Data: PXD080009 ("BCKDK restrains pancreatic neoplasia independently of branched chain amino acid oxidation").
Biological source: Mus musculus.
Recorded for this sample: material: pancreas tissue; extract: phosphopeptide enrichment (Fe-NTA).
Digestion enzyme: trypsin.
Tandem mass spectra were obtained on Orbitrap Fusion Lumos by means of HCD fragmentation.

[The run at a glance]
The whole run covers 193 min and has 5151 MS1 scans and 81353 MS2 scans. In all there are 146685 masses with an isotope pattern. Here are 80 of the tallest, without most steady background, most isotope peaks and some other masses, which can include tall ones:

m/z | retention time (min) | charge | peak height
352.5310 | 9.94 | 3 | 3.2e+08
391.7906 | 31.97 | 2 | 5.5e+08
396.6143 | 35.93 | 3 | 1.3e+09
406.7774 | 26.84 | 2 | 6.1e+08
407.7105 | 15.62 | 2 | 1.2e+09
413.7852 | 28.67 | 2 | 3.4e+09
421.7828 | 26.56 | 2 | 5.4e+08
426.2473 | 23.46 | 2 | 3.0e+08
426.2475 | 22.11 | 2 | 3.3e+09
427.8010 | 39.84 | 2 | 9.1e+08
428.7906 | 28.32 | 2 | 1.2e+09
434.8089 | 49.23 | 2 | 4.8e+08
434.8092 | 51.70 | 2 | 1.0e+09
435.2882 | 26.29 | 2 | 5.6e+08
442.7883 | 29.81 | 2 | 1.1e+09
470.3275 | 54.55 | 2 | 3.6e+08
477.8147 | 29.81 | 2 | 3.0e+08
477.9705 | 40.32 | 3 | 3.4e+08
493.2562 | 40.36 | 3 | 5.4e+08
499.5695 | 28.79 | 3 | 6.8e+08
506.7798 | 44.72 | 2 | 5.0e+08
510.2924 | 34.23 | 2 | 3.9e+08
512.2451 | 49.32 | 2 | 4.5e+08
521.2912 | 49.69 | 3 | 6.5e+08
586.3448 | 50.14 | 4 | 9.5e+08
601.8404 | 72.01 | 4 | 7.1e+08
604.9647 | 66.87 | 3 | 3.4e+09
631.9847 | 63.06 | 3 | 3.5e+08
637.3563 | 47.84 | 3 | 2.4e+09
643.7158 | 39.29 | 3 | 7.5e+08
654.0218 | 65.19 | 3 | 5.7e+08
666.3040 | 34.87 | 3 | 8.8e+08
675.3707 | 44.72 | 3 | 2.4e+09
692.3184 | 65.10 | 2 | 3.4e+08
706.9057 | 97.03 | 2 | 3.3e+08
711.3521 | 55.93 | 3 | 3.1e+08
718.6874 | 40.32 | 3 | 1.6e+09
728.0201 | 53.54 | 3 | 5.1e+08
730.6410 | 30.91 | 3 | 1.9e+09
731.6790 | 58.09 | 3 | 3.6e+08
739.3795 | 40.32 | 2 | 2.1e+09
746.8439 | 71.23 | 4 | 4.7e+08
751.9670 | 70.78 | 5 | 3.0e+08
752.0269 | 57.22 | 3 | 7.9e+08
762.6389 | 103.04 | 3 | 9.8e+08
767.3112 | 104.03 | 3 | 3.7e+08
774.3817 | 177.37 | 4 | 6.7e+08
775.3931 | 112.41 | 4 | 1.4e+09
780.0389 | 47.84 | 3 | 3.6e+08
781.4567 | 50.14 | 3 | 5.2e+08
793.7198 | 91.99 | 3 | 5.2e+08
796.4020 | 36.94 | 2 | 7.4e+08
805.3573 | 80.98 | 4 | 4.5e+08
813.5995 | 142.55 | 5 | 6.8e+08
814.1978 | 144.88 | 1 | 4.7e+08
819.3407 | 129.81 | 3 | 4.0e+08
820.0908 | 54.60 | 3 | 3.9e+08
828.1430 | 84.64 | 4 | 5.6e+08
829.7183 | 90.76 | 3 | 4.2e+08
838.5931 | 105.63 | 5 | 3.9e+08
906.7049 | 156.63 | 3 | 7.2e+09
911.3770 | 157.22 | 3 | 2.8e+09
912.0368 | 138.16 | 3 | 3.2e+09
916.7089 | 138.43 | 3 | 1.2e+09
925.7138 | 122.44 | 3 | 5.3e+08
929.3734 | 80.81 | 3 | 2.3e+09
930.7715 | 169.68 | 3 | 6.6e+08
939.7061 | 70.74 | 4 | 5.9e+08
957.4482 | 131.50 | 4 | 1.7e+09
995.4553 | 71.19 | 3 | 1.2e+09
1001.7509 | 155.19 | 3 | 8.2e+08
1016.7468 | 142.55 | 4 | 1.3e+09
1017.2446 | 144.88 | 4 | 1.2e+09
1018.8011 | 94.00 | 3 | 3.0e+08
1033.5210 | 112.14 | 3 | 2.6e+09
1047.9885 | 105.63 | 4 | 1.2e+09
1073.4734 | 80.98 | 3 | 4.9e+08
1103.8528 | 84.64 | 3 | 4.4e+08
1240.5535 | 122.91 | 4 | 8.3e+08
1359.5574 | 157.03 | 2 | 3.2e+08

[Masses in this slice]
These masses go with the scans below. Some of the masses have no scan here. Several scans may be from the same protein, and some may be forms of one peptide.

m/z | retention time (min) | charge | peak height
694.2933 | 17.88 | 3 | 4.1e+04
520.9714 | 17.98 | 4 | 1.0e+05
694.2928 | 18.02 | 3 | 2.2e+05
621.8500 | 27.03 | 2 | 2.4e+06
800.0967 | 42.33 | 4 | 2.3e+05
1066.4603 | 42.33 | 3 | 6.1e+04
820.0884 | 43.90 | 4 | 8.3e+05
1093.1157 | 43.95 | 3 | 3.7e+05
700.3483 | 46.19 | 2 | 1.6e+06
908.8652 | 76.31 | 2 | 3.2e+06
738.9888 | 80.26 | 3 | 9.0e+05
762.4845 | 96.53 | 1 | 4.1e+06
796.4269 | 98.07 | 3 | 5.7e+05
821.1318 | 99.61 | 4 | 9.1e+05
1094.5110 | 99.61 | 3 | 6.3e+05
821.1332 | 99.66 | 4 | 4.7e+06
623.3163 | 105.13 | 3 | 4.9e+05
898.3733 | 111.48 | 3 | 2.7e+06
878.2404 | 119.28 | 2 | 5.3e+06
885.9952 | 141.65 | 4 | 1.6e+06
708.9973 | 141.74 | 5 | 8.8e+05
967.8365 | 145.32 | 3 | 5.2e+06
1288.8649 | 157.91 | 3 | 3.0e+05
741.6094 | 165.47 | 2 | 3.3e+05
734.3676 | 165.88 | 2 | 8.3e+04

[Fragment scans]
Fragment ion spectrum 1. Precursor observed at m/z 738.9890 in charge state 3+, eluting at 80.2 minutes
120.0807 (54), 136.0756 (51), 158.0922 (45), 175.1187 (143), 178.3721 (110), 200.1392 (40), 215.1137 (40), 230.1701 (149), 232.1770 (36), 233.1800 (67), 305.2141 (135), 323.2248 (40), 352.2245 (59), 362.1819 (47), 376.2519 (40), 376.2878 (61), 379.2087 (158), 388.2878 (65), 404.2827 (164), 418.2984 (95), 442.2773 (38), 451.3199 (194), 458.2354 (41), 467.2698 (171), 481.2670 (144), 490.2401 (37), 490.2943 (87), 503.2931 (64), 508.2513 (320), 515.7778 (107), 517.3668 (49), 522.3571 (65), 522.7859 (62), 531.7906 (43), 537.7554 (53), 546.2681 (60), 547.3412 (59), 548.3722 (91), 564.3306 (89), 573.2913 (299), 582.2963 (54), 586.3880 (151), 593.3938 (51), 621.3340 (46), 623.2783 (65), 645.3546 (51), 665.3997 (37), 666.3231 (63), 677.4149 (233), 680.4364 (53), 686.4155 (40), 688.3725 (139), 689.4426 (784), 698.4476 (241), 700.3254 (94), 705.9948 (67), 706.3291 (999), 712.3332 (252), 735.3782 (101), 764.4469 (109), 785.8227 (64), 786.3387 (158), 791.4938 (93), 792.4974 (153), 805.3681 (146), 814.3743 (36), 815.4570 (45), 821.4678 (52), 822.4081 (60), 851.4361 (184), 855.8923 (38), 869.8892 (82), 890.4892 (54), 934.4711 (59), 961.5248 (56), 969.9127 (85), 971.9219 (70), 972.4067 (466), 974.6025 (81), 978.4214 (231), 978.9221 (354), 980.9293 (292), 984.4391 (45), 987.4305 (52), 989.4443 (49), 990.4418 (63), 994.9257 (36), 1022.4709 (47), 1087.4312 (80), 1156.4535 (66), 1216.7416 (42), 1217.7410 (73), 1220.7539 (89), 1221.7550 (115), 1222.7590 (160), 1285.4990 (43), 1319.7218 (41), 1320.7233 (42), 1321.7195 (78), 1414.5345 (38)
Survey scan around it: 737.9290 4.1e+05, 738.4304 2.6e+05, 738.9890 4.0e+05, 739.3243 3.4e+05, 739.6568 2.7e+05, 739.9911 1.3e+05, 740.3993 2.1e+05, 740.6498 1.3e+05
Fragment annotation:
m/z 120.0807: imm(F)
m/z 136.0756: imm(Y)
m/z 158.0922: y1-NH3
m/z 175.1187: y1
m/z 215.1137: y2-NH3
m/z 305.2141: tag ion
m/z 352.2245: b3(2+)
m/z 362.1819: y3-NH3
m/z 379.2087: y3
m/z 418.2984: b1
m/z 481.2670: b5(2+)
m/z 490.2401: y4-H2O
m/z 508.2513: y4
m/z 515.7778: b6-H3PO4(2+)
m/z 547.3412: b2
m/z 573.2913: b7-H3PO4(2+)
m/z 623.2783: y5
m/z 666.3231: b9-H3PO4(2+)
m/z 686.4155: b3-NH3
m/z 706.3291: p-H3PO4(3+)
m/z 785.8227: y13-H3PO4(2+)
m/z 786.3387: y6
m/z 805.3681: b11-H3PO4(2+)
m/z 815.4570: b4-NH3
m/z 869.8892: b12-H3PO4(2+)
m/z 961.5248: b5
m/z 972.4067: y8
m/z 1087.4312: y9
m/z 1156.4535: y10-H3PO4
m/z 1285.4990: y11-H3PO4
m/z 1414.5345: y12-H3PO4
ID: [TMTpro]-IEREES[Phospho]DGEYDEFGR [99%]
Protein: Zinc finger Ran-binding domain-containing protein 2 (Zranb2, Q9R020)

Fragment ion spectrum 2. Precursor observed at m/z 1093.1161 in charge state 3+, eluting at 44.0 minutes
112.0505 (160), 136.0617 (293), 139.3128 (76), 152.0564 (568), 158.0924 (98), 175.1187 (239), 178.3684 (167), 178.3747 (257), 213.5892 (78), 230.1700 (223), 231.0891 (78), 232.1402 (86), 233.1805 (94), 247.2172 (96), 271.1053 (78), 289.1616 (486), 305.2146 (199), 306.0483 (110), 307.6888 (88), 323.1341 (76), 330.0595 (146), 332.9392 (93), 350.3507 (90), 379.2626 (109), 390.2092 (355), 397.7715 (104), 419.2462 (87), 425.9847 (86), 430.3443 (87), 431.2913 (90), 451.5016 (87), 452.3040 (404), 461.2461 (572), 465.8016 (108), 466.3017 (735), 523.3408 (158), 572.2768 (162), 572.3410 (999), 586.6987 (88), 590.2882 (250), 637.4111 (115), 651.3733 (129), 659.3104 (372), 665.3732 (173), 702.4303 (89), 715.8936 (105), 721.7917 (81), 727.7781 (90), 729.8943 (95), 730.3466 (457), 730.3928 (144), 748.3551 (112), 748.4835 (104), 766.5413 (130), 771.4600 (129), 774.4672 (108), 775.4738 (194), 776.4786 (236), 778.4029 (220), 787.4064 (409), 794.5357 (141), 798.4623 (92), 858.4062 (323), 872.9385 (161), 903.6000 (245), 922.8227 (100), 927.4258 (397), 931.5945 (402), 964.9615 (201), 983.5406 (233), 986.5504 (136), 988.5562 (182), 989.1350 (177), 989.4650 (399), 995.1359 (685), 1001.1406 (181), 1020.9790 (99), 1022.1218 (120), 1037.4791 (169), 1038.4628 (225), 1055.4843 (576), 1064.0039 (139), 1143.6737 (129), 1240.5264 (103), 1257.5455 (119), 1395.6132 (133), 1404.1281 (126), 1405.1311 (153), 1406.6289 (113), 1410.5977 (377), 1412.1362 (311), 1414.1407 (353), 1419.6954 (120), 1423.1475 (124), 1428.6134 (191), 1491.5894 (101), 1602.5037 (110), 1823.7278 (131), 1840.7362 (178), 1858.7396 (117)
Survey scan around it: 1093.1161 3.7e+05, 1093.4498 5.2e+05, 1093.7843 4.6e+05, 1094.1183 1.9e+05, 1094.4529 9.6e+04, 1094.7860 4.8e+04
Fragment annotation:
m/z 158.0924: y1-NH3
m/z 175.1187: y1
m/z 232.1402: y2
m/z 289.1616: y3
m/z 305.2146: tag ion
m/z 390.2092: y4
m/z 397.7715: b2(2+)
m/z 461.2461: y5
m/z 466.3017: b3(2+)
m/z 572.2768: y6-H2O
m/z 572.3410: b5(2+)
m/z 590.2882: y6
m/z 659.3104: y7-H3PO4
m/z 665.3732: b7(2+)
m/z 729.8943: b8(2+)
m/z 730.3466: y8-H3PO4
m/z 730.3928: b8(2+)+i
m/z 766.5413: a2
m/z 778.4029: b9-H2O(2+)
m/z 787.4064: b9(2+)
m/z 794.5357: b2
m/z 858.4062: y9-H3PO4
m/z 872.9385: b11(2+)
m/z 903.6000: a3
m/z 931.5945: b3
m/z 964.9615: b13-H3PO4(2+)
m/z 1143.6737: b5
ID: [TMTpro]-GK[TMTpro]HPDGEEDGNS[Phospho]DQS[Phospho]QAS[Phospho]EATGGR [95%]
Protein: Melanoma-associated antigen D1 (Maged2, Q9ER67)

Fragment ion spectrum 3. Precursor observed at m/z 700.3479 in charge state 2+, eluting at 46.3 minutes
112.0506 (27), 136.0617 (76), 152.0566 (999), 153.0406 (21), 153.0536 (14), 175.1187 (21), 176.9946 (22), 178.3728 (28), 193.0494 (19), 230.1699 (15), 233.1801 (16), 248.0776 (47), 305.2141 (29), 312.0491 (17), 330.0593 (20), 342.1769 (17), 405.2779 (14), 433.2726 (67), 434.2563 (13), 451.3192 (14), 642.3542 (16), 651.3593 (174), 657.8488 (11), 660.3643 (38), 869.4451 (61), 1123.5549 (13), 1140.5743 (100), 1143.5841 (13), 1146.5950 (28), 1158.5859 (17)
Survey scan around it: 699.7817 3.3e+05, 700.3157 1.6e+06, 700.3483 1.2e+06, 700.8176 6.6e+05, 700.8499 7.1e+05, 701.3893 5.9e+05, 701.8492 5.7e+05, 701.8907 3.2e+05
Fragment annotation:
m/z 175.1187: y1
m/z 305.2141: tag ion
m/z 342.1769: y3-NH3
m/z 405.2779: a1
m/z 433.2726: b1
m/z 651.3593: p-H3PO4(2+)
m/z 869.4451: y9-H3PO4
ID: [TMTpro]-QPSLSGS[Phospho]PSR [25%]; alternatively [TMTpro]-QPS[Phospho]LSGSPSR [15%]; alternatively [TMTpro]-QPSLS[Phospho]GSPSR [15%]
The site of the modification is ambiguous.
Protein: Trafficking regulator of GLUT4 1 (Trarg1, Q8C838), if the peptide is right

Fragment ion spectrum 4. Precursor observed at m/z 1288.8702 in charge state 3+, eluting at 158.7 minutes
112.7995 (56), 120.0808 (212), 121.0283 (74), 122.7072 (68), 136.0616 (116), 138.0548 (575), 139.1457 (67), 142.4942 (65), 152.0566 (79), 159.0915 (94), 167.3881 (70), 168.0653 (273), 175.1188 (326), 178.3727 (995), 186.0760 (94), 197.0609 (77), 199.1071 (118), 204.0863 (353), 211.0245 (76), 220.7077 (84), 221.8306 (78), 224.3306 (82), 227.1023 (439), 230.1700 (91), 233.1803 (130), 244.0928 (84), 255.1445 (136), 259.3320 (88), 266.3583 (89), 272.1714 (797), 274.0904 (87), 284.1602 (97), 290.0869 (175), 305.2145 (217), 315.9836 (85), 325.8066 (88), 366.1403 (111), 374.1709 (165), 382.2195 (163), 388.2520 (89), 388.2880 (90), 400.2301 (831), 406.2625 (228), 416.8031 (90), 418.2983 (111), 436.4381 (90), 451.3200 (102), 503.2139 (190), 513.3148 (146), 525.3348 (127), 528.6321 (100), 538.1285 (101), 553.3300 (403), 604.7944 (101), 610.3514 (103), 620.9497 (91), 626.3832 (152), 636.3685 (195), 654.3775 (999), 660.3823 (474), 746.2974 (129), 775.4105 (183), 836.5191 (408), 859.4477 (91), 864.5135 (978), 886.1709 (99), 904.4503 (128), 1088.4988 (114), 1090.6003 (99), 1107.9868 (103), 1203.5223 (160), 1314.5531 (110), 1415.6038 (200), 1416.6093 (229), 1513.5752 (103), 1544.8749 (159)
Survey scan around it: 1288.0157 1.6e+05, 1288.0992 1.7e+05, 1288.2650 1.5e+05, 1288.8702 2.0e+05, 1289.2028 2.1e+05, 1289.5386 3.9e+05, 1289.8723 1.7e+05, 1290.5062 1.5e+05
Fragment annotation:
m/z 120.0808: imm(F)
m/z 175.1188: y1
m/z 199.1071: internal TP
m/z 227.1023: internal PE
m/z 244.0928: internal QD
m/z 255.1445: y2-NH3
m/z 272.1714: y2
m/z 305.2145: tag ion
m/z 374.1709: internal PEF
m/z 382.2195: y3-H2O
m/z 400.2301: y3
m/z 406.2625: b1
m/z 503.2139: internal PEFE
m/z 513.3148: y4
m/z 525.3348: a2
m/z 553.3300: b2
m/z 626.3832: a3
m/z 636.3685: b3-H2O
m/z 654.3775: b3
m/z 660.3823: y5
m/z 746.2974: internal PEFEQD
m/z 775.4105: y6
m/z 836.5191: a5
m/z 864.5135: b5
m/z 904.4503: y7
m/z 1088.4988: y9-H3PO4
m/z 1090.6003: b7
m/z 1203.5223: y10-H3PO4
m/z 1513.5752: y12-H3PO4
ID: [TMTpro]-TFTPLPEFEQDEDDGEVT[Phospho]EDS[Phospho]DEDFIQPR [99%]
Protein: E3 ubiquitin-protein ligase TRIM33 (Trim33, Q99PP7)

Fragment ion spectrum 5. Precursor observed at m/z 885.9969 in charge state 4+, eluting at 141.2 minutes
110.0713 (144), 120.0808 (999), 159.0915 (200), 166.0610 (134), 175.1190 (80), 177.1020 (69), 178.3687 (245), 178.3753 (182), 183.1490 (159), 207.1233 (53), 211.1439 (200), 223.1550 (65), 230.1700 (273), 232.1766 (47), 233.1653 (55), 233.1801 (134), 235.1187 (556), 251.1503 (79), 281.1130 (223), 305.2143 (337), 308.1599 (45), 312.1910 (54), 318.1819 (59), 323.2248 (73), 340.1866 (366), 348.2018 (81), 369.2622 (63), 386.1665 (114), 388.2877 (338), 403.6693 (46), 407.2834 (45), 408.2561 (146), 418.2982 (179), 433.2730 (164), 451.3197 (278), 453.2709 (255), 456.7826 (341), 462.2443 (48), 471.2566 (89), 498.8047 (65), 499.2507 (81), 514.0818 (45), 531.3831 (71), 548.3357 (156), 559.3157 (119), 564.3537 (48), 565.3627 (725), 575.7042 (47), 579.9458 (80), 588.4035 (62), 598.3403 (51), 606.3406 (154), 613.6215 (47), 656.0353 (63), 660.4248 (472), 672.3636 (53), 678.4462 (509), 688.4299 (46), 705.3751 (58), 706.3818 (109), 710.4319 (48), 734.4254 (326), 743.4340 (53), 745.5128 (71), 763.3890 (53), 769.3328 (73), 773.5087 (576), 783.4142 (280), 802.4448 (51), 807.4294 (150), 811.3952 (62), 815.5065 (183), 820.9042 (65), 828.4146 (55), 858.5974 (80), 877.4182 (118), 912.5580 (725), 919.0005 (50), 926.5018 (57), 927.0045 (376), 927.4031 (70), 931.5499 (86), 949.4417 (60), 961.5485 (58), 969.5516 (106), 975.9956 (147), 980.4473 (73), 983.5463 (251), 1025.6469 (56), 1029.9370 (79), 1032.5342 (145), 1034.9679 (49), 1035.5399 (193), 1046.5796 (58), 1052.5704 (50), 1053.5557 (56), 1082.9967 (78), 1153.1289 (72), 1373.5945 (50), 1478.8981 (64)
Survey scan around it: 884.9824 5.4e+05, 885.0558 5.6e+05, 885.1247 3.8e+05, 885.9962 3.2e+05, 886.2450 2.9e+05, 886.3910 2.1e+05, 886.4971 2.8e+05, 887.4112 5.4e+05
Fragment annotation:
m/z 110.0713: imm(H)
m/z 120.0808: imm(F)
m/z 183.1490: internal IP-CO
m/z 207.1233: internal PH-CO
m/z 211.1439: internal IP
m/z 223.1550: internal HI-CO
m/z 235.1187: internal PH
m/z 251.1503: internal HI
m/z 305.2143: tag ion
m/z 340.1866: internal PIE
m/z 348.2018: internal IPH
m/z 386.1665: internal PSSN
m/z 408.2561: y4(2+)
m/z 433.2730: b1
m/z 451.3197: y1
m/z 453.2709: internal IPIE
m/z 456.7826: y5(2+)
m/z 462.2443: internal PHIN
m/z 499.2507: internal PSSNI
m/z 548.3357: y2-NH3
m/z 559.3157: b3-H3PO4
m/z 565.3627: y2
m/z 678.4462: y3
m/z 706.3818: b4-H3PO4
m/z 734.4254: b8-H3PO4(2+)
m/z 783.4142: b8(2+)
m/z 807.4294: b5-H3PO4
m/z 815.5065: y4
m/z 912.5580: y5
m/z 927.0045: b12-H3PO4(2+)
m/z 975.9956: b12(2+)
m/z 983.5463: b13-H3PO4(2+)
m/z 1025.6469: y6
m/z 1032.5342: b13(2+)
m/z 1035.5399: b7-H3PO4
m/z 1153.1289: b16-H3PO4(2+)
ID: [TMTpro]-QGS[Phospho]FTIDK[TMTpro]PSSNIPIELIPHINK[TMTpro] [90%]; alternatively [TMTpro]-QGSFT[Phospho]IDK[TMTpro]PSSNIPIELIPHINK[TMTpro] [5%]
The site of the modification is ambiguous.
Protein: Centrosomal protein of 170 kDa (Cep170, Q6A065)

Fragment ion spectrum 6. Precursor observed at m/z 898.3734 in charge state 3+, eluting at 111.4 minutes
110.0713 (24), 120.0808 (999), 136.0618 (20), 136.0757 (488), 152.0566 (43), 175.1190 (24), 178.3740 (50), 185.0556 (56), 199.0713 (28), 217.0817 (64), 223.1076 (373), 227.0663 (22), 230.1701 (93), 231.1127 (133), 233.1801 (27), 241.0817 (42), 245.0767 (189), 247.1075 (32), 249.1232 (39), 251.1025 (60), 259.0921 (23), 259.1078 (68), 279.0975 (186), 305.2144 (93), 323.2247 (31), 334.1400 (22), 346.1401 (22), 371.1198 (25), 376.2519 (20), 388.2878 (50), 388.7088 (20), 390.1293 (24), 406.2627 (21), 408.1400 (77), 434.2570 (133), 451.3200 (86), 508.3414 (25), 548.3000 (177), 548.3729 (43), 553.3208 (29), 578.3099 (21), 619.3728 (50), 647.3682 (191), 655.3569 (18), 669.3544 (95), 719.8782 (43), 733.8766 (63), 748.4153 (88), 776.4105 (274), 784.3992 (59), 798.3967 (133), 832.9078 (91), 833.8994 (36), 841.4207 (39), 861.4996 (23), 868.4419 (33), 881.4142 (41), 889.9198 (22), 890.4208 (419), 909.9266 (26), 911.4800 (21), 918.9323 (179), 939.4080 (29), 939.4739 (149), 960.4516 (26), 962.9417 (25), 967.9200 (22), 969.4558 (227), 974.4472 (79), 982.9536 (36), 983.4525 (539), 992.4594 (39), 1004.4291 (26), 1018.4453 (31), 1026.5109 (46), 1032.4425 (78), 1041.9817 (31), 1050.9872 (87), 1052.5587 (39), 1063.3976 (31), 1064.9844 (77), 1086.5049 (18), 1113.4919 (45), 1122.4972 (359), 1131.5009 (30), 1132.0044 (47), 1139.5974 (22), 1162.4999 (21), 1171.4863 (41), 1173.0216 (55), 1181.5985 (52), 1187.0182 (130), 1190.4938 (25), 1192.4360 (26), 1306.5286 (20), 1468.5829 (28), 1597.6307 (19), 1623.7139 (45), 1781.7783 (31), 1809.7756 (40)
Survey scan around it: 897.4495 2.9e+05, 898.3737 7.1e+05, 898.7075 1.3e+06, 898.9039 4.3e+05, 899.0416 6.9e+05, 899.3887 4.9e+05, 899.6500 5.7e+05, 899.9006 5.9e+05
Fragment annotation:
m/z 120.0808: imm(F)
m/z 136.0757: imm(Y)
m/z 217.0817: internal DE-CO
m/z 223.1076: y2
m/z 227.0663: internal DE-H2O
m/z 241.0817: internal EE-H2O
m/z 245.0767: internal DE
m/z 251.1025: internal YD-CO
m/z 259.0921: internal EE
m/z 279.0975: internal YD
m/z 305.2144: tag ion
m/z 334.1400: y3-H2O
m/z 390.1293: internal EYD-H2O
m/z 406.2627: a1
m/z 408.1400: internal EYD
m/z 434.2570: b1
m/z 548.3000: b2
m/z 619.3728: a3
m/z 647.3682: b3
m/z 669.3544: b8(2+)
m/z 733.8766: b9(2+)
m/z 748.4153: a4
m/z 776.4105: b4
m/z 798.3967: b10(2+)
m/z 832.9078: b11-H3PO4(2+)
m/z 890.4208: b12-H3PO4(2+)
m/z 911.4800: a5
m/z 918.9323: b13-H3PO4(2+)
m/z 939.4080: b12(2+)
m/z 939.4739: b5
m/z 967.9200: b13(2+)
m/z 983.4525: b14-H3PO4(2+)
m/z 1032.4425: b14(2+)
m/z 1052.5587: b6
m/z 1064.9844: b15-H3PO4(2+)
m/z 1122.4972: b16-H3PO4(2+)
m/z 1171.4863: b16(2+)
m/z 1181.5985: b7
m/z 1187.0182: b17-H3PO4(2+)
ID: [TMTpro]-ENVEYIEREES[Phospho]DGEYDEFG [99%]
Protein: Zinc finger Ran-binding domain-containing protein 2 (Zranb2, Q9R020)

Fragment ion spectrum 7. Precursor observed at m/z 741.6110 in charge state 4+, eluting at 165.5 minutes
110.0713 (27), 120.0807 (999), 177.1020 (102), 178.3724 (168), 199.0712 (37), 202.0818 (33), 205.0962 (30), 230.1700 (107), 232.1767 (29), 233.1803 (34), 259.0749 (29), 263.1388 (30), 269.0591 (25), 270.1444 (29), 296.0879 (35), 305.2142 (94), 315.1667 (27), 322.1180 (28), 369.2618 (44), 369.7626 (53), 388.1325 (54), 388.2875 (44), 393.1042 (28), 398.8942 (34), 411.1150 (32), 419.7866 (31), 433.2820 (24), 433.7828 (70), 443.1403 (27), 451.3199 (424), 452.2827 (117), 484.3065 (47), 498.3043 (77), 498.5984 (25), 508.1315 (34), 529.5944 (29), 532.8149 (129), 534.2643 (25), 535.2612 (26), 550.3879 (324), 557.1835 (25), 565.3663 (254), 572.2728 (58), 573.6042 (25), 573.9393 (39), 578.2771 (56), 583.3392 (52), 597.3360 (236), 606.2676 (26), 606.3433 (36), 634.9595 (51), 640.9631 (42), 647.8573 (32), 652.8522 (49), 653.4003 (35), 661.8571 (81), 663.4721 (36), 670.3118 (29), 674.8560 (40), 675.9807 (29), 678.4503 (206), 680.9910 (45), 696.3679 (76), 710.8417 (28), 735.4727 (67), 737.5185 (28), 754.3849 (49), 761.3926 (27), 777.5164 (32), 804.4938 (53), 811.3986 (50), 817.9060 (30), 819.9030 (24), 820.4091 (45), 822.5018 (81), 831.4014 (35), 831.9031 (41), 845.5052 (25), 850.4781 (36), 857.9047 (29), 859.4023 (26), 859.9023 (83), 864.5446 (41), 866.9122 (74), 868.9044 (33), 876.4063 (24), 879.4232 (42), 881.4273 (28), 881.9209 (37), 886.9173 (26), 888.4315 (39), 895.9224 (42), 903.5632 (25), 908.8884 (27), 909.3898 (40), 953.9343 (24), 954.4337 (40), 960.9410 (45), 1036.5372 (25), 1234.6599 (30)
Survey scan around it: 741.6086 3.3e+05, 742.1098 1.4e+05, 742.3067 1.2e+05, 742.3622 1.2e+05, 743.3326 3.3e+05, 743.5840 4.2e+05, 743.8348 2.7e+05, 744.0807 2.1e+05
Fragment annotation:
m/z 120.0807: imm(F)
m/z 202.0818: internal SN
m/z 305.2142: tag ion
m/z 315.1667: internal ISN
m/z 451.3199: y1
m/z 452.2827: b1
m/z 550.3879: y2
m/z 565.3663: b2
m/z 663.4721: y3
m/z 678.4503: b3
m/z 735.4727: b4
m/z 777.5164: y4
m/z 804.4938: b5-H2O
m/z 822.5018: b5
m/z 864.5446: y5
m/z 903.5632: b6-H2O
m/z 1234.6599: b9-H3PO4
ID: [TMTpro]-FIIGSVS[Phospho]EDNS[Phospho]EDEISNLVK[TMTpro] [90%]; alternatively [TMTpro]-FIIGS[Phospho]VSEDNS[Phospho]EDEISNLVK[TMTpro] [5%]
The site of the modification is ambiguous.
Protein: Acetyl-CoA carboxylase 1 (Acaca, Q5SWU9)

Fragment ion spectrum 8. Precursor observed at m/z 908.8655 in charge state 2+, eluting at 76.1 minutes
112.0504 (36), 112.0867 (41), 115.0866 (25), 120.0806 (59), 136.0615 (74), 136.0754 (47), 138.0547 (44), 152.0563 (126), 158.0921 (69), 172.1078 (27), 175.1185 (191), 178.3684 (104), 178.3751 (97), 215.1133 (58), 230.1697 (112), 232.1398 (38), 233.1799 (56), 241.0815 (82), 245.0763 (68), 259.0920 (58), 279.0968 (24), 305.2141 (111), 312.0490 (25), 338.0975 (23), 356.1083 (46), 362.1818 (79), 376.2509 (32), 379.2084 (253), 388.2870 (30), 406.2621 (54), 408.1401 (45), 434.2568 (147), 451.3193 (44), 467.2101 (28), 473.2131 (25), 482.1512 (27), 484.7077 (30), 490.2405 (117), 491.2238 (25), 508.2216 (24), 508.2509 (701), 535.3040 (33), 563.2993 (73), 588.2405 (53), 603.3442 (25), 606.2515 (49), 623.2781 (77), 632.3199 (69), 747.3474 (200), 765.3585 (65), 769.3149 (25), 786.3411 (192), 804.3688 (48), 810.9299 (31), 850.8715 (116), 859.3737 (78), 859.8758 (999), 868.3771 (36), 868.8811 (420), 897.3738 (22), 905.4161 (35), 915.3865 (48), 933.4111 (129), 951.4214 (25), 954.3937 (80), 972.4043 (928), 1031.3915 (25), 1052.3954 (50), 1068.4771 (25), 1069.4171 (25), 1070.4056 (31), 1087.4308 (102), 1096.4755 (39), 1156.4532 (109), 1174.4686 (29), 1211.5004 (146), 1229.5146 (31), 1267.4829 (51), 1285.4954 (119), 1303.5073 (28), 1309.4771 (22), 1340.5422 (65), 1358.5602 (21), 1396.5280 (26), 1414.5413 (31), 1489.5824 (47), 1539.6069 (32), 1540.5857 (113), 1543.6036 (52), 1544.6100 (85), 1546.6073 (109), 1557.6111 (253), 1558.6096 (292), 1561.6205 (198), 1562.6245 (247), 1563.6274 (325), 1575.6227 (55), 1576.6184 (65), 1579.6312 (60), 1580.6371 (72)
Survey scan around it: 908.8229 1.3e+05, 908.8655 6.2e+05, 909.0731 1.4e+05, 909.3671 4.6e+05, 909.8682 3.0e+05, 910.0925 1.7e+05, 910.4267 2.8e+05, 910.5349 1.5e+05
Compared with scan 1, the neutral mass is about 398.23 Da lighter. Shared peaks include scan 1's y1, y3, y4, y5, y6, y8 and y9. Moved by the same mass: that scan's b5 to 563.2993 (b2 here).
Fragment annotation:
m/z 112.0867: imm(R-NH3)
m/z 120.0806: imm(F)
m/z 136.0754: imm(Y)
m/z 158.0921: y1-NH3
m/z 175.1185: y1
m/z 215.1133: y2-NH3
m/z 232.1398: y2
m/z 245.0763: internal DE
m/z 279.0968: internal YD
m/z 305.2141: tag ion
m/z 362.1818: y3-NH3
m/z 379.2084: y3
m/z 406.2621: a1
m/z 408.1401: internal EYD
m/z 434.2568: b1
m/z 490.2405: y4-H2O
m/z 491.2238: y4-NH3
m/z 508.2509: y4
m/z 535.3040: a2
m/z 563.2993: b2
m/z 606.2515: y5-NH3
m/z 623.2781: y5
m/z 632.3199: b3-H3PO4
m/z 747.3474: b4-H3PO4
m/z 769.3149: y6-NH3
m/z 786.3411: y6
m/z 804.3688: b5-H3PO4
m/z 859.8758: p-H3PO4(2+)
m/z 897.3738: y7-H2O
m/z 915.3865: y7
m/z 933.4111: b6-H3PO4
m/z 954.3937: y8-H2O
m/z 972.4043: y8
m/z 1031.3915: b6
m/z 1069.4171: y9-H2O
m/z 1070.4056: y9-NH3
m/z 1087.4308: y9
m/z 1096.4755: b7-H3PO4
m/z 1156.4532: y10-H3PO4
m/z 1211.5004: b8-H3PO4
m/z 1285.4954: y11-H3PO4
m/z 1309.4771: b8
m/z 1340.5422: b9-H3PO4
ID: [TMTpro]-EES[Phospho]DGEYDEFGR [99%]
Protein: Zinc finger Ran-binding domain-containing protein 2 (Zranb2, Q9R020)

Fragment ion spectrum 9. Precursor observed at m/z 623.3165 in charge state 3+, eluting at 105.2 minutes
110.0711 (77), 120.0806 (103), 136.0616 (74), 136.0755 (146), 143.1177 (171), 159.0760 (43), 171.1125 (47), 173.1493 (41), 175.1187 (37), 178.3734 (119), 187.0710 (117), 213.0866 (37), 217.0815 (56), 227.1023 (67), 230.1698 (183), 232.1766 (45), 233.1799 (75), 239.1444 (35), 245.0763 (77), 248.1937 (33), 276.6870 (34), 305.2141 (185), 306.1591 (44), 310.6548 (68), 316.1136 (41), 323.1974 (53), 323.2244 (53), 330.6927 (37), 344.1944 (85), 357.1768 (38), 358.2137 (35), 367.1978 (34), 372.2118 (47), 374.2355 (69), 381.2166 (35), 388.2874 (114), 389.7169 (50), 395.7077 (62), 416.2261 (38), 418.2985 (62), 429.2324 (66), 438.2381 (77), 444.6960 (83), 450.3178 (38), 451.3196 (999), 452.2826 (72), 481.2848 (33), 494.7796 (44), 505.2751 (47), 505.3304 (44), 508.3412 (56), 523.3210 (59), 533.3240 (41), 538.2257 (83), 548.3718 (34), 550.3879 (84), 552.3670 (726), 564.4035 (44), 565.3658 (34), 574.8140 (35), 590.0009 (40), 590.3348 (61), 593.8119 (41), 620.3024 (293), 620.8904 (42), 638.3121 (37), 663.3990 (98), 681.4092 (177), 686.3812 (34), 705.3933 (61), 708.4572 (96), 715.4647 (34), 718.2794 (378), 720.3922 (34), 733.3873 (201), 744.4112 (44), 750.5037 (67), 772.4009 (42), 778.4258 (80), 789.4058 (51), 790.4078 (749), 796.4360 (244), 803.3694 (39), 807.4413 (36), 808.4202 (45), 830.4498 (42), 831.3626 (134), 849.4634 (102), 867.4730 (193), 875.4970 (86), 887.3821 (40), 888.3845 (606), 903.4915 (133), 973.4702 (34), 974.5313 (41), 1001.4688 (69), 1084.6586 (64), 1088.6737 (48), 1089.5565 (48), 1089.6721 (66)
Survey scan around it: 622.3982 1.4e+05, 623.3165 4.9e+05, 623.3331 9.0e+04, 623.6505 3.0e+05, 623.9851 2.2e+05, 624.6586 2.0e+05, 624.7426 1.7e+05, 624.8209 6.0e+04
Fragment annotation:
m/z 143.1177: internal LG-CO
m/z 159.0760: internal AD-CO
m/z 171.1125: internal LG
m/z 187.0710: internal AD
m/z 217.0815: internal DE-CO
m/z 245.0763: internal DE
m/z 276.6870: y2(2+)
m/z 305.2141: tag ion
m/z 316.1136: internal ADE
m/z 357.1768: internal GIAD
m/z 389.7169: y4-H2O(2+)
m/z 451.3196: y1
m/z 505.2751: b2-H3PO4
m/z 552.3670: y2
m/z 620.3024: b3-H3PO4
m/z 663.3990: y3-H2O
m/z 681.4092: y3
m/z 718.2794: b3
m/z 733.3873: b4-H3PO4
m/z 778.4258: y4-H2O
m/z 790.4078: b5-H3PO4
m/z 796.4360: y4
m/z 803.3694: a4
m/z 831.3626: b4
m/z 849.4634: y5-H2O
m/z 867.4730: y5
m/z 888.3845: b5
m/z 903.4915: b6-H3PO4
m/z 973.4702: a6
m/z 974.5313: b7-H3PO4
m/z 1001.4688: b6
m/z 1089.5565: b8-H3PO4
ID: [TMTpro]-S[Phospho]MDLGIADETK[TMTpro] [99%]
Protein: Partitioning defective 3 homolog (Pard3, A5D6P2)

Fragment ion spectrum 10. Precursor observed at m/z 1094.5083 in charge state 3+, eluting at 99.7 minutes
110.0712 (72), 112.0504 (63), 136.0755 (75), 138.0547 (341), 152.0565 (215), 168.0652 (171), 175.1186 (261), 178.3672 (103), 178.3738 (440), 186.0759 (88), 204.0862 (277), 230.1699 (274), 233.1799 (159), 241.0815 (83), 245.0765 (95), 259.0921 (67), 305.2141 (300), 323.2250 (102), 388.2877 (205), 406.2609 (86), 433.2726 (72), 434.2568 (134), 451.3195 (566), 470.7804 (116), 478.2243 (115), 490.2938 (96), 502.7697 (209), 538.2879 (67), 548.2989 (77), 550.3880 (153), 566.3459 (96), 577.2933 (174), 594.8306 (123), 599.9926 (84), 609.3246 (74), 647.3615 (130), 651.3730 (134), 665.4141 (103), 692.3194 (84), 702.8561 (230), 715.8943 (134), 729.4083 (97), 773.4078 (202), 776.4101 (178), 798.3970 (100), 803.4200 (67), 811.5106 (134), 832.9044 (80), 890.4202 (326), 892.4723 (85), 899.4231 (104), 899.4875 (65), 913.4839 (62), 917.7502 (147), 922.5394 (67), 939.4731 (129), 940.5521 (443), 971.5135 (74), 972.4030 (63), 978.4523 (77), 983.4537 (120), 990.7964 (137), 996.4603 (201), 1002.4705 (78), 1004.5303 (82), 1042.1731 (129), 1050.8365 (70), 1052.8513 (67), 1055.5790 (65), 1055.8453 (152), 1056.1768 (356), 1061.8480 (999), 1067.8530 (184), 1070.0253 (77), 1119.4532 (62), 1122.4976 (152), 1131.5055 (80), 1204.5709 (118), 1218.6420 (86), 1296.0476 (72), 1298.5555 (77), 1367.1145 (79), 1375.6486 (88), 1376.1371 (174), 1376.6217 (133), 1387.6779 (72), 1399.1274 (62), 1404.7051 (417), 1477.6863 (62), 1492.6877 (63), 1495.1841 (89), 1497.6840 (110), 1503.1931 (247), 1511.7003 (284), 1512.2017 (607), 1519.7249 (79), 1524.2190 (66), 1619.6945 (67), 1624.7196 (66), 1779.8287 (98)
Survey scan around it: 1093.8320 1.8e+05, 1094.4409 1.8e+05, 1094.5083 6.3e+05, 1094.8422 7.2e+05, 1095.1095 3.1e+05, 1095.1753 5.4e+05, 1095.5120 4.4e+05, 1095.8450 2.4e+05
Against scan 6, this peptide measures about 588.40 Da heavier. Shared peaks include scan 6's b1, b2, b3, b4, b5 and b10(2+). Shifted by that mass: scan 6's y2 to 811.5106 (y4 here).
Fragment annotation:
m/z 136.0755: imm(Y)
m/z 305.2141: tag ion
m/z 406.2609: y4(2+)
m/z 434.2568: b1
m/z 451.3195: y1
m/z 470.7804: y5(2+)
m/z 548.2989: b2
m/z 647.3615: b3
m/z 702.8561: y9(2+)
m/z 776.4101: b4
m/z 798.3970: b10(2+)
m/z 811.5106: y4
m/z 832.9044: b11-H3PO4(2+)
m/z 890.4202: b12-H3PO4(2+)
m/z 922.5394: y5-H2O
m/z 939.4731: b5
m/z 940.5521: y5
m/z 983.4537: b14-H3PO4(2+)
m/z 1055.5790: y6
m/z 1061.8480: p-H3PO4(3+)
m/z 1122.4976: b16-H3PO4(2+)
m/z 1204.5709: y17-H3PO4(2+)
m/z 1218.6420: y7
m/z 1367.1145: b20-H3PO4(2+)
m/z 1375.6486: y20-H3PO4(2+)
m/z 1387.6779: y9-NH3
m/z 1404.7051: y9
m/z 1519.7249: y10
m/z 1779.8287: b12-H3PO4
ID: [TMTpro]-ENVEYIEREES[Phospho]DGEYDEFGRK[TMTpro] [99%]
Protein: Zinc finger Ran-binding domain-containing protein 2 (Zranb2, Q9R020)

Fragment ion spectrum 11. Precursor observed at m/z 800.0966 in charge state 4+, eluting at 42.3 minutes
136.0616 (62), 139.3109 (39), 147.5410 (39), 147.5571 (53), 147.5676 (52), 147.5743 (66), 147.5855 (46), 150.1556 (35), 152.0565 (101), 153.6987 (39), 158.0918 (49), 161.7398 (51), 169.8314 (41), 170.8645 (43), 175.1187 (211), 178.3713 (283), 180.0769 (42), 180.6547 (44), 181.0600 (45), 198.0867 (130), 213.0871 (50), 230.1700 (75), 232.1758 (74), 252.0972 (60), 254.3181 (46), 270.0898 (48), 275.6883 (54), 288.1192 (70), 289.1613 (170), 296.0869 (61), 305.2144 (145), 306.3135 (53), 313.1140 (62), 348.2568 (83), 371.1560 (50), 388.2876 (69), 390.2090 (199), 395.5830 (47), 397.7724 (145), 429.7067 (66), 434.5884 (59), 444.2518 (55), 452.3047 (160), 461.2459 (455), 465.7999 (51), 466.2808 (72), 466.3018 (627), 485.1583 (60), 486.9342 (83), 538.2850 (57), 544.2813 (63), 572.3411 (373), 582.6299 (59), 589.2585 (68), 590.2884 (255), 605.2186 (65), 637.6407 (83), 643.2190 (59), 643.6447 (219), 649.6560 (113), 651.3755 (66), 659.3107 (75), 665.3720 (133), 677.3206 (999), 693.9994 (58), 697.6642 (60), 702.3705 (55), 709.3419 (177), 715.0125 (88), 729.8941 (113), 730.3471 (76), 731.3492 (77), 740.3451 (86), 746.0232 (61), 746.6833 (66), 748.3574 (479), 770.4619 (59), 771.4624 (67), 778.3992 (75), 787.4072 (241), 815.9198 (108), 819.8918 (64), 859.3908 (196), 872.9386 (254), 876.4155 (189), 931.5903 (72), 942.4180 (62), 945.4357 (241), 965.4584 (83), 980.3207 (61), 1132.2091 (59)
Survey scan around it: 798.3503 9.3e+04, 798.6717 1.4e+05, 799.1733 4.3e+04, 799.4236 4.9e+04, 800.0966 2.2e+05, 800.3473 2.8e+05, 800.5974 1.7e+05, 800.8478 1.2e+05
Compared with scan 2, the neutral mass is about 79.97 Da lighter. The peaks in common include that scan's b8(2+), b9(2+), b11(2+), y1, y3, y4, y5 and y6.
Fragment annotation:
m/z 158.0918: y1-NH3
m/z 175.1187: y1
m/z 213.0871: internal PD
m/z 288.1192: internal ASE
m/z 289.1613: y3
m/z 305.2144: tag ion
m/z 390.2090: y4
m/z 397.7724: b2(2+)
m/z 429.7067: y9-H2O(2+)
m/z 461.2459: y5
m/z 466.3018: b3(2+)
m/z 486.9342: b8(3+)
m/z 544.2813: b10(3+)
m/z 572.3411: b5(2+)
m/z 590.2884: y6
m/z 643.2190: internal PDGEED
m/z 659.3107: y7-H2O
m/z 665.3720: b7(2+)
m/z 677.3206: y7
m/z 729.8941: b8(2+)
m/z 730.3471: y8-H2O
m/z 748.3574: y8
m/z 778.3992: b9-H2O(2+)
m/z 787.4072: b9(2+)
m/z 815.9198: b10(2+)
m/z 859.3908: y9-NH3
m/z 872.9386: b11(2+)
m/z 876.4155: y9
m/z 931.5903: b3
m/z 945.4357: y10-H3PO4
ID: [TMTpro]-GK[TMTpro]HPDGEEDGNS[Phospho]DQS[Phospho]QASEATGGR [99%]
Protein: Melanoma-associated antigen D1 (Maged2, Q9ER67)

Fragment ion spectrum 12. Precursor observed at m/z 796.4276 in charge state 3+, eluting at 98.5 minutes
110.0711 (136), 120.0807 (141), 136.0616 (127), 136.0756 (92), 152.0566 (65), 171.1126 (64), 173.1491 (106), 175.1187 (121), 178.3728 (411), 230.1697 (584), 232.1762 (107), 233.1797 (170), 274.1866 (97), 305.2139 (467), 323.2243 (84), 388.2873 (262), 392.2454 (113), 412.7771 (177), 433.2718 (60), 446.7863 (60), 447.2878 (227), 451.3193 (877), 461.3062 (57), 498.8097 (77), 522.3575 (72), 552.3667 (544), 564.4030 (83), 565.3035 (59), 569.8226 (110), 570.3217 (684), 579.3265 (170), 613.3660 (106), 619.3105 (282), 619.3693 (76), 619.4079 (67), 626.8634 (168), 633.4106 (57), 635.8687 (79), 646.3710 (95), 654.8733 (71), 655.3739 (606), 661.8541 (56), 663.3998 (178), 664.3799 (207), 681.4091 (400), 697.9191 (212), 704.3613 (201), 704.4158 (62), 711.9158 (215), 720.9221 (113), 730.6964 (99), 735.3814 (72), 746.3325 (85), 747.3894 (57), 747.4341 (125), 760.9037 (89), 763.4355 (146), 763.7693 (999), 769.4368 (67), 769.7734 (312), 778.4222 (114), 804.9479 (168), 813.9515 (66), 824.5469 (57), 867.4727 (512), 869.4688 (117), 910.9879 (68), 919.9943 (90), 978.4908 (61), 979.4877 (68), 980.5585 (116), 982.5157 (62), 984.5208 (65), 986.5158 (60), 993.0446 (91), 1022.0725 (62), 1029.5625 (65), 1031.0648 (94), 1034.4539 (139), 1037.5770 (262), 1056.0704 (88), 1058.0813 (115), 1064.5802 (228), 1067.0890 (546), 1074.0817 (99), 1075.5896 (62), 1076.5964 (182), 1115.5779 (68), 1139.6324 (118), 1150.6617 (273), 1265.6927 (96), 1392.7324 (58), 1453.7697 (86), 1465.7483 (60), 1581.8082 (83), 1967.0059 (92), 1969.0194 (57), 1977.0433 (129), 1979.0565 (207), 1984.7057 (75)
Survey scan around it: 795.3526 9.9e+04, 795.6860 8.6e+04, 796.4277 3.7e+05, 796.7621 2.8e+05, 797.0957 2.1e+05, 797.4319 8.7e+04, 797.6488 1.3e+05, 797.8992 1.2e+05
Compared with scan 9, the neutral mass is about 519.33 Da heavier. Shared peaks include that scan's y1, y2, y3 and y5.
Fragment annotation:
m/z 171.1126: internal LG
m/z 305.2139: tag ion
m/z 392.2454: b1
m/z 412.7771: b2(2+)
m/z 447.2878: b3-H3PO4(2+)
m/z 451.3193: y1
m/z 552.3667: y2
m/z 570.3217: b5-H3PO4(2+)
m/z 619.3105: b5(2+)
m/z 626.8634: b6-H3PO4(2+)
m/z 655.3739: b7-H3PO4(2+)
m/z 663.3998: y3-H2O
m/z 664.3799: y3-NH3
m/z 681.4091: y3
m/z 704.3613: b7(2+)
m/z 711.9158: b8-H3PO4(2+)
m/z 747.4341: b9-H3PO4(2+)
m/z 760.9037: b8(2+)
m/z 763.7693: p-H3PO4(3+)
m/z 778.4222: y4-H2O
m/z 804.9479: b10-H3PO4(2+)
m/z 824.5469: b2
m/z 867.4727: y5
m/z 869.4688: b11-H3PO4(2+)
m/z 919.9943: b12-H3PO4(2+)
m/z 980.5585: y6
m/z 1037.5770: y7
m/z 1139.6324: b5-H3PO4
m/z 1150.6617: y8
m/z 1265.6927: y9
m/z 1465.7483: y11-H3PO4
ID: [TMTpro]-SK[TMTpro]S[Phospho]MDLGIADETK[TMTpro] [99%]
Protein: Partitioning defective 3 homolog (Pard3, A5D6P2)

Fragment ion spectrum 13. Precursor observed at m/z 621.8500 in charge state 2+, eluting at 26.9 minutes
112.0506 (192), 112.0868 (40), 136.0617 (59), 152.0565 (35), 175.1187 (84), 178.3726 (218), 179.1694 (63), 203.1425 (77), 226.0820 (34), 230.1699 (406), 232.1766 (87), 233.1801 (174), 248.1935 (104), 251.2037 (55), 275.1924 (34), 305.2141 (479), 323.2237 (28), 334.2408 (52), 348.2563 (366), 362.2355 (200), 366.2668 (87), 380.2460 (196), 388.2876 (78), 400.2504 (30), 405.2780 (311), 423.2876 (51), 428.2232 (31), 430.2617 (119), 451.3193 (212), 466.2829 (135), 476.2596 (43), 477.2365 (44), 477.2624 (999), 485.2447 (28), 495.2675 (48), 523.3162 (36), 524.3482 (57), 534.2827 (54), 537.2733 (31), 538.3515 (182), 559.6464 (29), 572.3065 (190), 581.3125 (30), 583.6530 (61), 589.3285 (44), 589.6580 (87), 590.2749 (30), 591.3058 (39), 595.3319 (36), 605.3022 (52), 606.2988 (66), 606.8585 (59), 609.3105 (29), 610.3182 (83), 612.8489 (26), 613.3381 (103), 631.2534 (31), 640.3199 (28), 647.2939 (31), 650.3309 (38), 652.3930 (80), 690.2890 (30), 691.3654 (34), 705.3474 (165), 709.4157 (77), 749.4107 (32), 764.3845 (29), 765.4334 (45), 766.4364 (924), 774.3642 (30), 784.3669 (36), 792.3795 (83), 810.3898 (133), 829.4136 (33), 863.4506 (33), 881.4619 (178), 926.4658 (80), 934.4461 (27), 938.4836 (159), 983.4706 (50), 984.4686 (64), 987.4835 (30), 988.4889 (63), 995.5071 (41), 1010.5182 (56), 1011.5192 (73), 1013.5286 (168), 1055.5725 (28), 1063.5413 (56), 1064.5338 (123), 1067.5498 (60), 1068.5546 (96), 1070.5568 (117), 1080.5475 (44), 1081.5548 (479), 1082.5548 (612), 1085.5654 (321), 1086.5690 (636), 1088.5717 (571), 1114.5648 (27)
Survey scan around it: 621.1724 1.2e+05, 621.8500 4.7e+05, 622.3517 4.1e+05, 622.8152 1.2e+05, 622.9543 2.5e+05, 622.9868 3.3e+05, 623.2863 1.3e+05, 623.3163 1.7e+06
Fragment annotation:
m/z 305.2141: tag ion
m/z 334.2408: a1
m/z 362.2355: b1
m/z 451.3193: y1
m/z 477.2624: b2
m/z 534.2827: b3
m/z 538.3515: y2
m/z 591.3058: b4
m/z 612.8489: p-H2O(2+)
m/z 613.3381: p-NH3(2+)
m/z 652.3930: y3
m/z 705.3474: b5
m/z 709.4157: y4
m/z 749.4107: y5-NH3
m/z 764.3845: a6
m/z 766.4364: y5
m/z 774.3642: b6-H2O
m/z 792.3795: b6
m/z 863.4506: y6-H2O
m/z 881.4619: y6
ID: [TMTpro]-GDGGNSK[TMTpro] [40%]; alternatively [TMTpro]-GGDGNSK[TMTpro] [5%]
The peaks leave doubt about the order of one residue pair.

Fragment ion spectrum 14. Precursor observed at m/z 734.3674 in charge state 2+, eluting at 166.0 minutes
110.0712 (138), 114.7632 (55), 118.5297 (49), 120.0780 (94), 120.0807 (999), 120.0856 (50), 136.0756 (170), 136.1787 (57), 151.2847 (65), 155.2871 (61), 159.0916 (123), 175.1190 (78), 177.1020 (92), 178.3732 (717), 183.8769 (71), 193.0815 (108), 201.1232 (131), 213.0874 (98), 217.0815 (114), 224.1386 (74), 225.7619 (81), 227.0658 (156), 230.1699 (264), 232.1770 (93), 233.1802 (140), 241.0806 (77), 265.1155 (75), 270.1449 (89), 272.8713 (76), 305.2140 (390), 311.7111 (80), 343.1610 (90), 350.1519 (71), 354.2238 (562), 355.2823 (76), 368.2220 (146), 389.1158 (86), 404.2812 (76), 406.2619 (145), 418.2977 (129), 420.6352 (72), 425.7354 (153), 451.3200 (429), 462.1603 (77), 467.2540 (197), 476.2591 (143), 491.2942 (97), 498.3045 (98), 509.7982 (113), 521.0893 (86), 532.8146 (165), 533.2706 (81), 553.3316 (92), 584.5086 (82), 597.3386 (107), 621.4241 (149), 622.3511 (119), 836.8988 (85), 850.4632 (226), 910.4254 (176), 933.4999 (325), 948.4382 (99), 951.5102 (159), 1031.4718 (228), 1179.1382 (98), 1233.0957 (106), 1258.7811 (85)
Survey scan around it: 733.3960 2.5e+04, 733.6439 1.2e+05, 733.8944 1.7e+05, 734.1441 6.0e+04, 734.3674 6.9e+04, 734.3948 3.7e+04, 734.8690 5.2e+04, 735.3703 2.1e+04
Fragment annotation: none
ID: not identified

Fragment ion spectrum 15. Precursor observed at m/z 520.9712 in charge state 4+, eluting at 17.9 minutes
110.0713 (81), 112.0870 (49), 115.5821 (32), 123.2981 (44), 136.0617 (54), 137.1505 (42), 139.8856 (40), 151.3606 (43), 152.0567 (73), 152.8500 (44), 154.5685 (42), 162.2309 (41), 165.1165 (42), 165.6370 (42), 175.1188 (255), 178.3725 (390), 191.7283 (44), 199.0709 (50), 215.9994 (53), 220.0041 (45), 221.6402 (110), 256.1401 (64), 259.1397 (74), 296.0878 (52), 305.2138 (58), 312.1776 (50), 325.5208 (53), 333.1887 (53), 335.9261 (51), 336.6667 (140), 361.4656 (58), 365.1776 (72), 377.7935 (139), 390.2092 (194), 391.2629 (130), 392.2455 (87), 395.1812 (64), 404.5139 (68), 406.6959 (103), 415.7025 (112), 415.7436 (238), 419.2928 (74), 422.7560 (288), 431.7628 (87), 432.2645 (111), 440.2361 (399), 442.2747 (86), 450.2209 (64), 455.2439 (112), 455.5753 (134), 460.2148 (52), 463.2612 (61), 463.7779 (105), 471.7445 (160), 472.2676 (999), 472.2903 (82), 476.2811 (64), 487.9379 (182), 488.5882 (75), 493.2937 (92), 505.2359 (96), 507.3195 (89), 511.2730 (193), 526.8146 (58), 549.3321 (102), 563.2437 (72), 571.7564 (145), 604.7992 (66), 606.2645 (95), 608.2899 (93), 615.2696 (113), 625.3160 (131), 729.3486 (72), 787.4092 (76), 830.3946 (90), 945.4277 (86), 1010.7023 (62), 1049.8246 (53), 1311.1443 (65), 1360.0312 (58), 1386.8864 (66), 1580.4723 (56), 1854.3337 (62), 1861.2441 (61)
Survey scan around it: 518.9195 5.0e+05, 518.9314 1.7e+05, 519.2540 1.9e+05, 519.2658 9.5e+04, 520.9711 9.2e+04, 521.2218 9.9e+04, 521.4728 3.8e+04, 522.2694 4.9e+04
Fragment annotation:
m/z 110.0713: imm(H)
m/z 112.0870: imm(R-NH3)
m/z 175.1188: y1
m/z 221.6402: b1(2+)
m/z 256.1401: y5(2+)
m/z 305.2138: tag ion
m/z 312.1776: y2
m/z 336.6667: b3(2+)
m/z 365.1776: b4(2+)
m/z 406.6959: b5-H2O(2+)
m/z 415.7025: b5(2+)
m/z 440.2361: y4
m/z 442.2747: b1
m/z 511.2730: y5
m/z 571.7564: b8-H3PO4(2+)
m/z 608.2899: y6-NH3
m/z 615.2696: b9-H3PO4(2+)
m/z 625.3160: y6
m/z 729.3486: b4
m/z 830.3946: b5
ID: [TMTpro]-HDDGTQS[Phospho]DSENAGAHR [90%]; alternatively [TMTpro]-HDDGTQSDS[Phospho]ENAGAHR [5%]
The site of the modification is ambiguous.
Protein: Centrosomal protein of 170 kDa (Cep170, Q6A065)

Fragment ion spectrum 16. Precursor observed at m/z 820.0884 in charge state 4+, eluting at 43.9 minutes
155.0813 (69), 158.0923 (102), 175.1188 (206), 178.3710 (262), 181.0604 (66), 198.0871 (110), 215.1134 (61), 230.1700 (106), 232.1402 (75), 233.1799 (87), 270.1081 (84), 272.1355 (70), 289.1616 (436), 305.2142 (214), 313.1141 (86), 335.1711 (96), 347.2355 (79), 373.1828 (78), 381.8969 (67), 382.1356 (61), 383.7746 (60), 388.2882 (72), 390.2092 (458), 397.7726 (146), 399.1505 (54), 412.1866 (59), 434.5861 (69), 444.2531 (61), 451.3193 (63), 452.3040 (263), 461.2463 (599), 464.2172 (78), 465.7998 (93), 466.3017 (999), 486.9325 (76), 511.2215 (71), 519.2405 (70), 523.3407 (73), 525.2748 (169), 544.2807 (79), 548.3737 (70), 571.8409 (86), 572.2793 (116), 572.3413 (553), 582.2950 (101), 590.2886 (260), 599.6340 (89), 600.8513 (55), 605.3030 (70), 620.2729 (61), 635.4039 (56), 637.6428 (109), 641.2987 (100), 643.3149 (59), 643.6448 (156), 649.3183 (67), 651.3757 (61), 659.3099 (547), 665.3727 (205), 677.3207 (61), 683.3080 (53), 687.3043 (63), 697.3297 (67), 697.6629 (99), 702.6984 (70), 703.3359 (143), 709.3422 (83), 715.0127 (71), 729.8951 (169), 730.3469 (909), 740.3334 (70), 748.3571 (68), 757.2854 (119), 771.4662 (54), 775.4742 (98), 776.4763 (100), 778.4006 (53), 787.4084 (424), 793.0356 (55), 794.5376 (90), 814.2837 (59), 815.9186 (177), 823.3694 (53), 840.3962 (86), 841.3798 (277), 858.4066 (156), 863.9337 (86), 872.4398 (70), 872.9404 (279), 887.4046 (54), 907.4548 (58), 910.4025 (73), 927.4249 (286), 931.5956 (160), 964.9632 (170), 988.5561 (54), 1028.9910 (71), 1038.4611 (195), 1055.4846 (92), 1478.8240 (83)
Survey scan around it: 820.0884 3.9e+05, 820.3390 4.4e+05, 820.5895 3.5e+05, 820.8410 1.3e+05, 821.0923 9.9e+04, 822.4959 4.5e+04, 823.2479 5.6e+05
Same neutral mass as scan 2, in a different charge state and at about the same time. The peaks in common include scan 2's b9(2+), b11(2+), y1, y2, y3, y4, y5 and y6.
Fragment annotation:
m/z 158.0923: y1-NH3
m/z 175.1188: y1
m/z 215.1134: y2-NH3
m/z 232.1402: y2
m/z 270.1081: internal PDG
m/z 272.1355: y3-NH3
m/z 289.1616: y3
m/z 305.2142: tag ion
m/z 373.1828: y4-NH3
m/z 381.8969: b5(3+)
m/z 390.2092: y4
m/z 397.7726: b2(2+)
m/z 399.1505: internal PDGE
m/z 461.2463: y5
m/z 466.3017: b3(2+)
m/z 486.9325: b8(3+)
m/z 525.2748: b9(3+)
m/z 544.2807: b10(3+)
m/z 572.2793: y6-H2O
m/z 572.3413: b5(2+)
m/z 582.2950: b11(3+)
m/z 590.2886: y6
m/z 600.8513: b6(2+)
m/z 659.3099: y7-H3PO4
m/z 665.3727: b7(2+)
m/z 729.8951: b8(2+)
m/z 730.3469: y8-H3PO4
m/z 757.2854: y7
m/z 778.4006: b9-H2O(2+)
m/z 787.4084: b9(2+)
m/z 794.5376: b2
m/z 815.9186: b10(2+)
m/z 858.4066: y9-H3PO4
m/z 863.9337: b11-H2O(2+)
m/z 872.9404: b11(2+)
m/z 907.4548: b12-H3PO4(2+)
m/z 931.5956: b3
m/z 964.9632: b13-H3PO4(2+)
m/z 1028.9910: b14-H3PO4(2+)
ID: [TMTpro]-GK[TMTpro]HPDGEEDGNS[Phospho]DQS[Phospho]QAS[Phospho]EATGGR [98%]
Protein: Melanoma-associated antigen D1 (Maged2, Q9ER67)

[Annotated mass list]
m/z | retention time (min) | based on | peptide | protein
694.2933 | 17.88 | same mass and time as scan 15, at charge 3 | [TMTpro]-HDDGTQS[Phospho]DSENAGAHR (site uncertain) | Cep170
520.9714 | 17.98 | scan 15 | [TMTpro]-HDDGTQS[Phospho]DSENAGAHR (site uncertain) | Cep170
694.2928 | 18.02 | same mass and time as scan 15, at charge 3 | [TMTpro]-HDDGTQS[Phospho]DSENAGAHR (site uncertain) | Cep170
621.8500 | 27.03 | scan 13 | [TMTpro]-GDGGNSK[TMTpro] (only a guess) | -
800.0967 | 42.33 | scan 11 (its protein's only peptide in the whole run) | [TMTpro]-GK[TMTpro]HPDGEEDGNS[Phospho]DQS[Phospho]QASEATGGR | Maged2 (rests on one peptide)
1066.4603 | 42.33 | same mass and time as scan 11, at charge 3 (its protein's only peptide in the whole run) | [TMTpro]-GK[TMTpro]HPDGEEDGNS[Phospho]DQS[Phospho]QASEATGGR | Maged2 (rests on one peptide)
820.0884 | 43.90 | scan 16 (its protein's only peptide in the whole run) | [TMTpro]-GK[TMTpro]HPDGEEDGNS[Phospho]DQS[Phospho]QAS[Phospho]EATGGR | Maged2 (rests on one peptide)
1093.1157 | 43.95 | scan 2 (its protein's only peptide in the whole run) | [TMTpro]-GK[TMTpro]HPDGEEDGNS[Phospho]DQS[Phospho]QAS[Phospho]EATGGR | Maged2 (rests on one peptide)
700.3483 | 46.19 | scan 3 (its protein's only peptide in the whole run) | [TMTpro]-QPSLSGS[Phospho]PSR (only a guess) | Trarg1, if the peptide is right (rests on one peptide)
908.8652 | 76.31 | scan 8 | [TMTpro]-EES[Phospho]DGEYDEFGR | Zranb2
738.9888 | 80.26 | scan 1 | [TMTpro]-IEREES[Phospho]DGEYDEFGR | Zranb2
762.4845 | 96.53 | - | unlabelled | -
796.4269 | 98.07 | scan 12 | [TMTpro]-SK[TMTpro]S[Phospho]MDLGIADETK[TMTpro] | Pard3
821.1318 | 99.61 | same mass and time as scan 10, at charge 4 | [TMTpro]-ENVEYIEREES[Phospho]DGEYDEFGRK[TMTpro] | Zranb2
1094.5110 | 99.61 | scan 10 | [TMTpro]-ENVEYIEREES[Phospho]DGEYDEFGRK[TMTpro] | Zranb2
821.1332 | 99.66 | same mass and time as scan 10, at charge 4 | [TMTpro]-ENVEYIEREES[Phospho]DGEYDEFGRK[TMTpro] | Zranb2
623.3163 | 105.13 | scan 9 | [TMTpro]-S[Phospho]MDLGIADETK[TMTpro] | Pard3
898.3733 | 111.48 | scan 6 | [TMTpro]-ENVEYIEREES[Phospho]DGEYDEFG | Zranb2
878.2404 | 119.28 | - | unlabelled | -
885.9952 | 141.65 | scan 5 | [TMTpro]-QGS[Phospho]FTIDK[TMTpro]PSSNIPIELIPHINK[TMTpro] (site uncertain) | Cep170
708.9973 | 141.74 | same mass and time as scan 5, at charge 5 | [TMTpro]-QGS[Phospho]FTIDK[TMTpro]PSSNIPIELIPHINK[TMTpro] (site uncertain) | Cep170
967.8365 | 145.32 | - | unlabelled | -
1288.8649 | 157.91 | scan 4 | [TMTpro]-TFTPLPEFEQDEDDGEVT[Phospho]EDS[Phospho]DEDFIQPR | Trim33
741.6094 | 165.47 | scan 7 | [TMTpro]-FIIGSVS[Phospho]EDNS[Phospho]EDEISNLVK[TMTpro] (site uncertain) | Acaca
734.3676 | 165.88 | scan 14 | unlabelled | -

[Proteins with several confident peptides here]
- Scans 1, 6, 8 and 10: 4 peptides of Zinc finger Ran-binding domain-containing protein 2 (Zranb2, Q9R020). These scans cover residues 110-130 of its 330 residues.
- Scans 5 and 15: 2 peptides of Centrosomal protein of 170 kDa (Cep170, Q6A065). These scans cover residues 372-387 and 827-849 of its 1588 residues.
- Scans 9 and 12: 2 peptides of Partitioning defective 3 homolog (Pard3, A5D6P2). These scans cover residues 847-859 of its 1334 residues.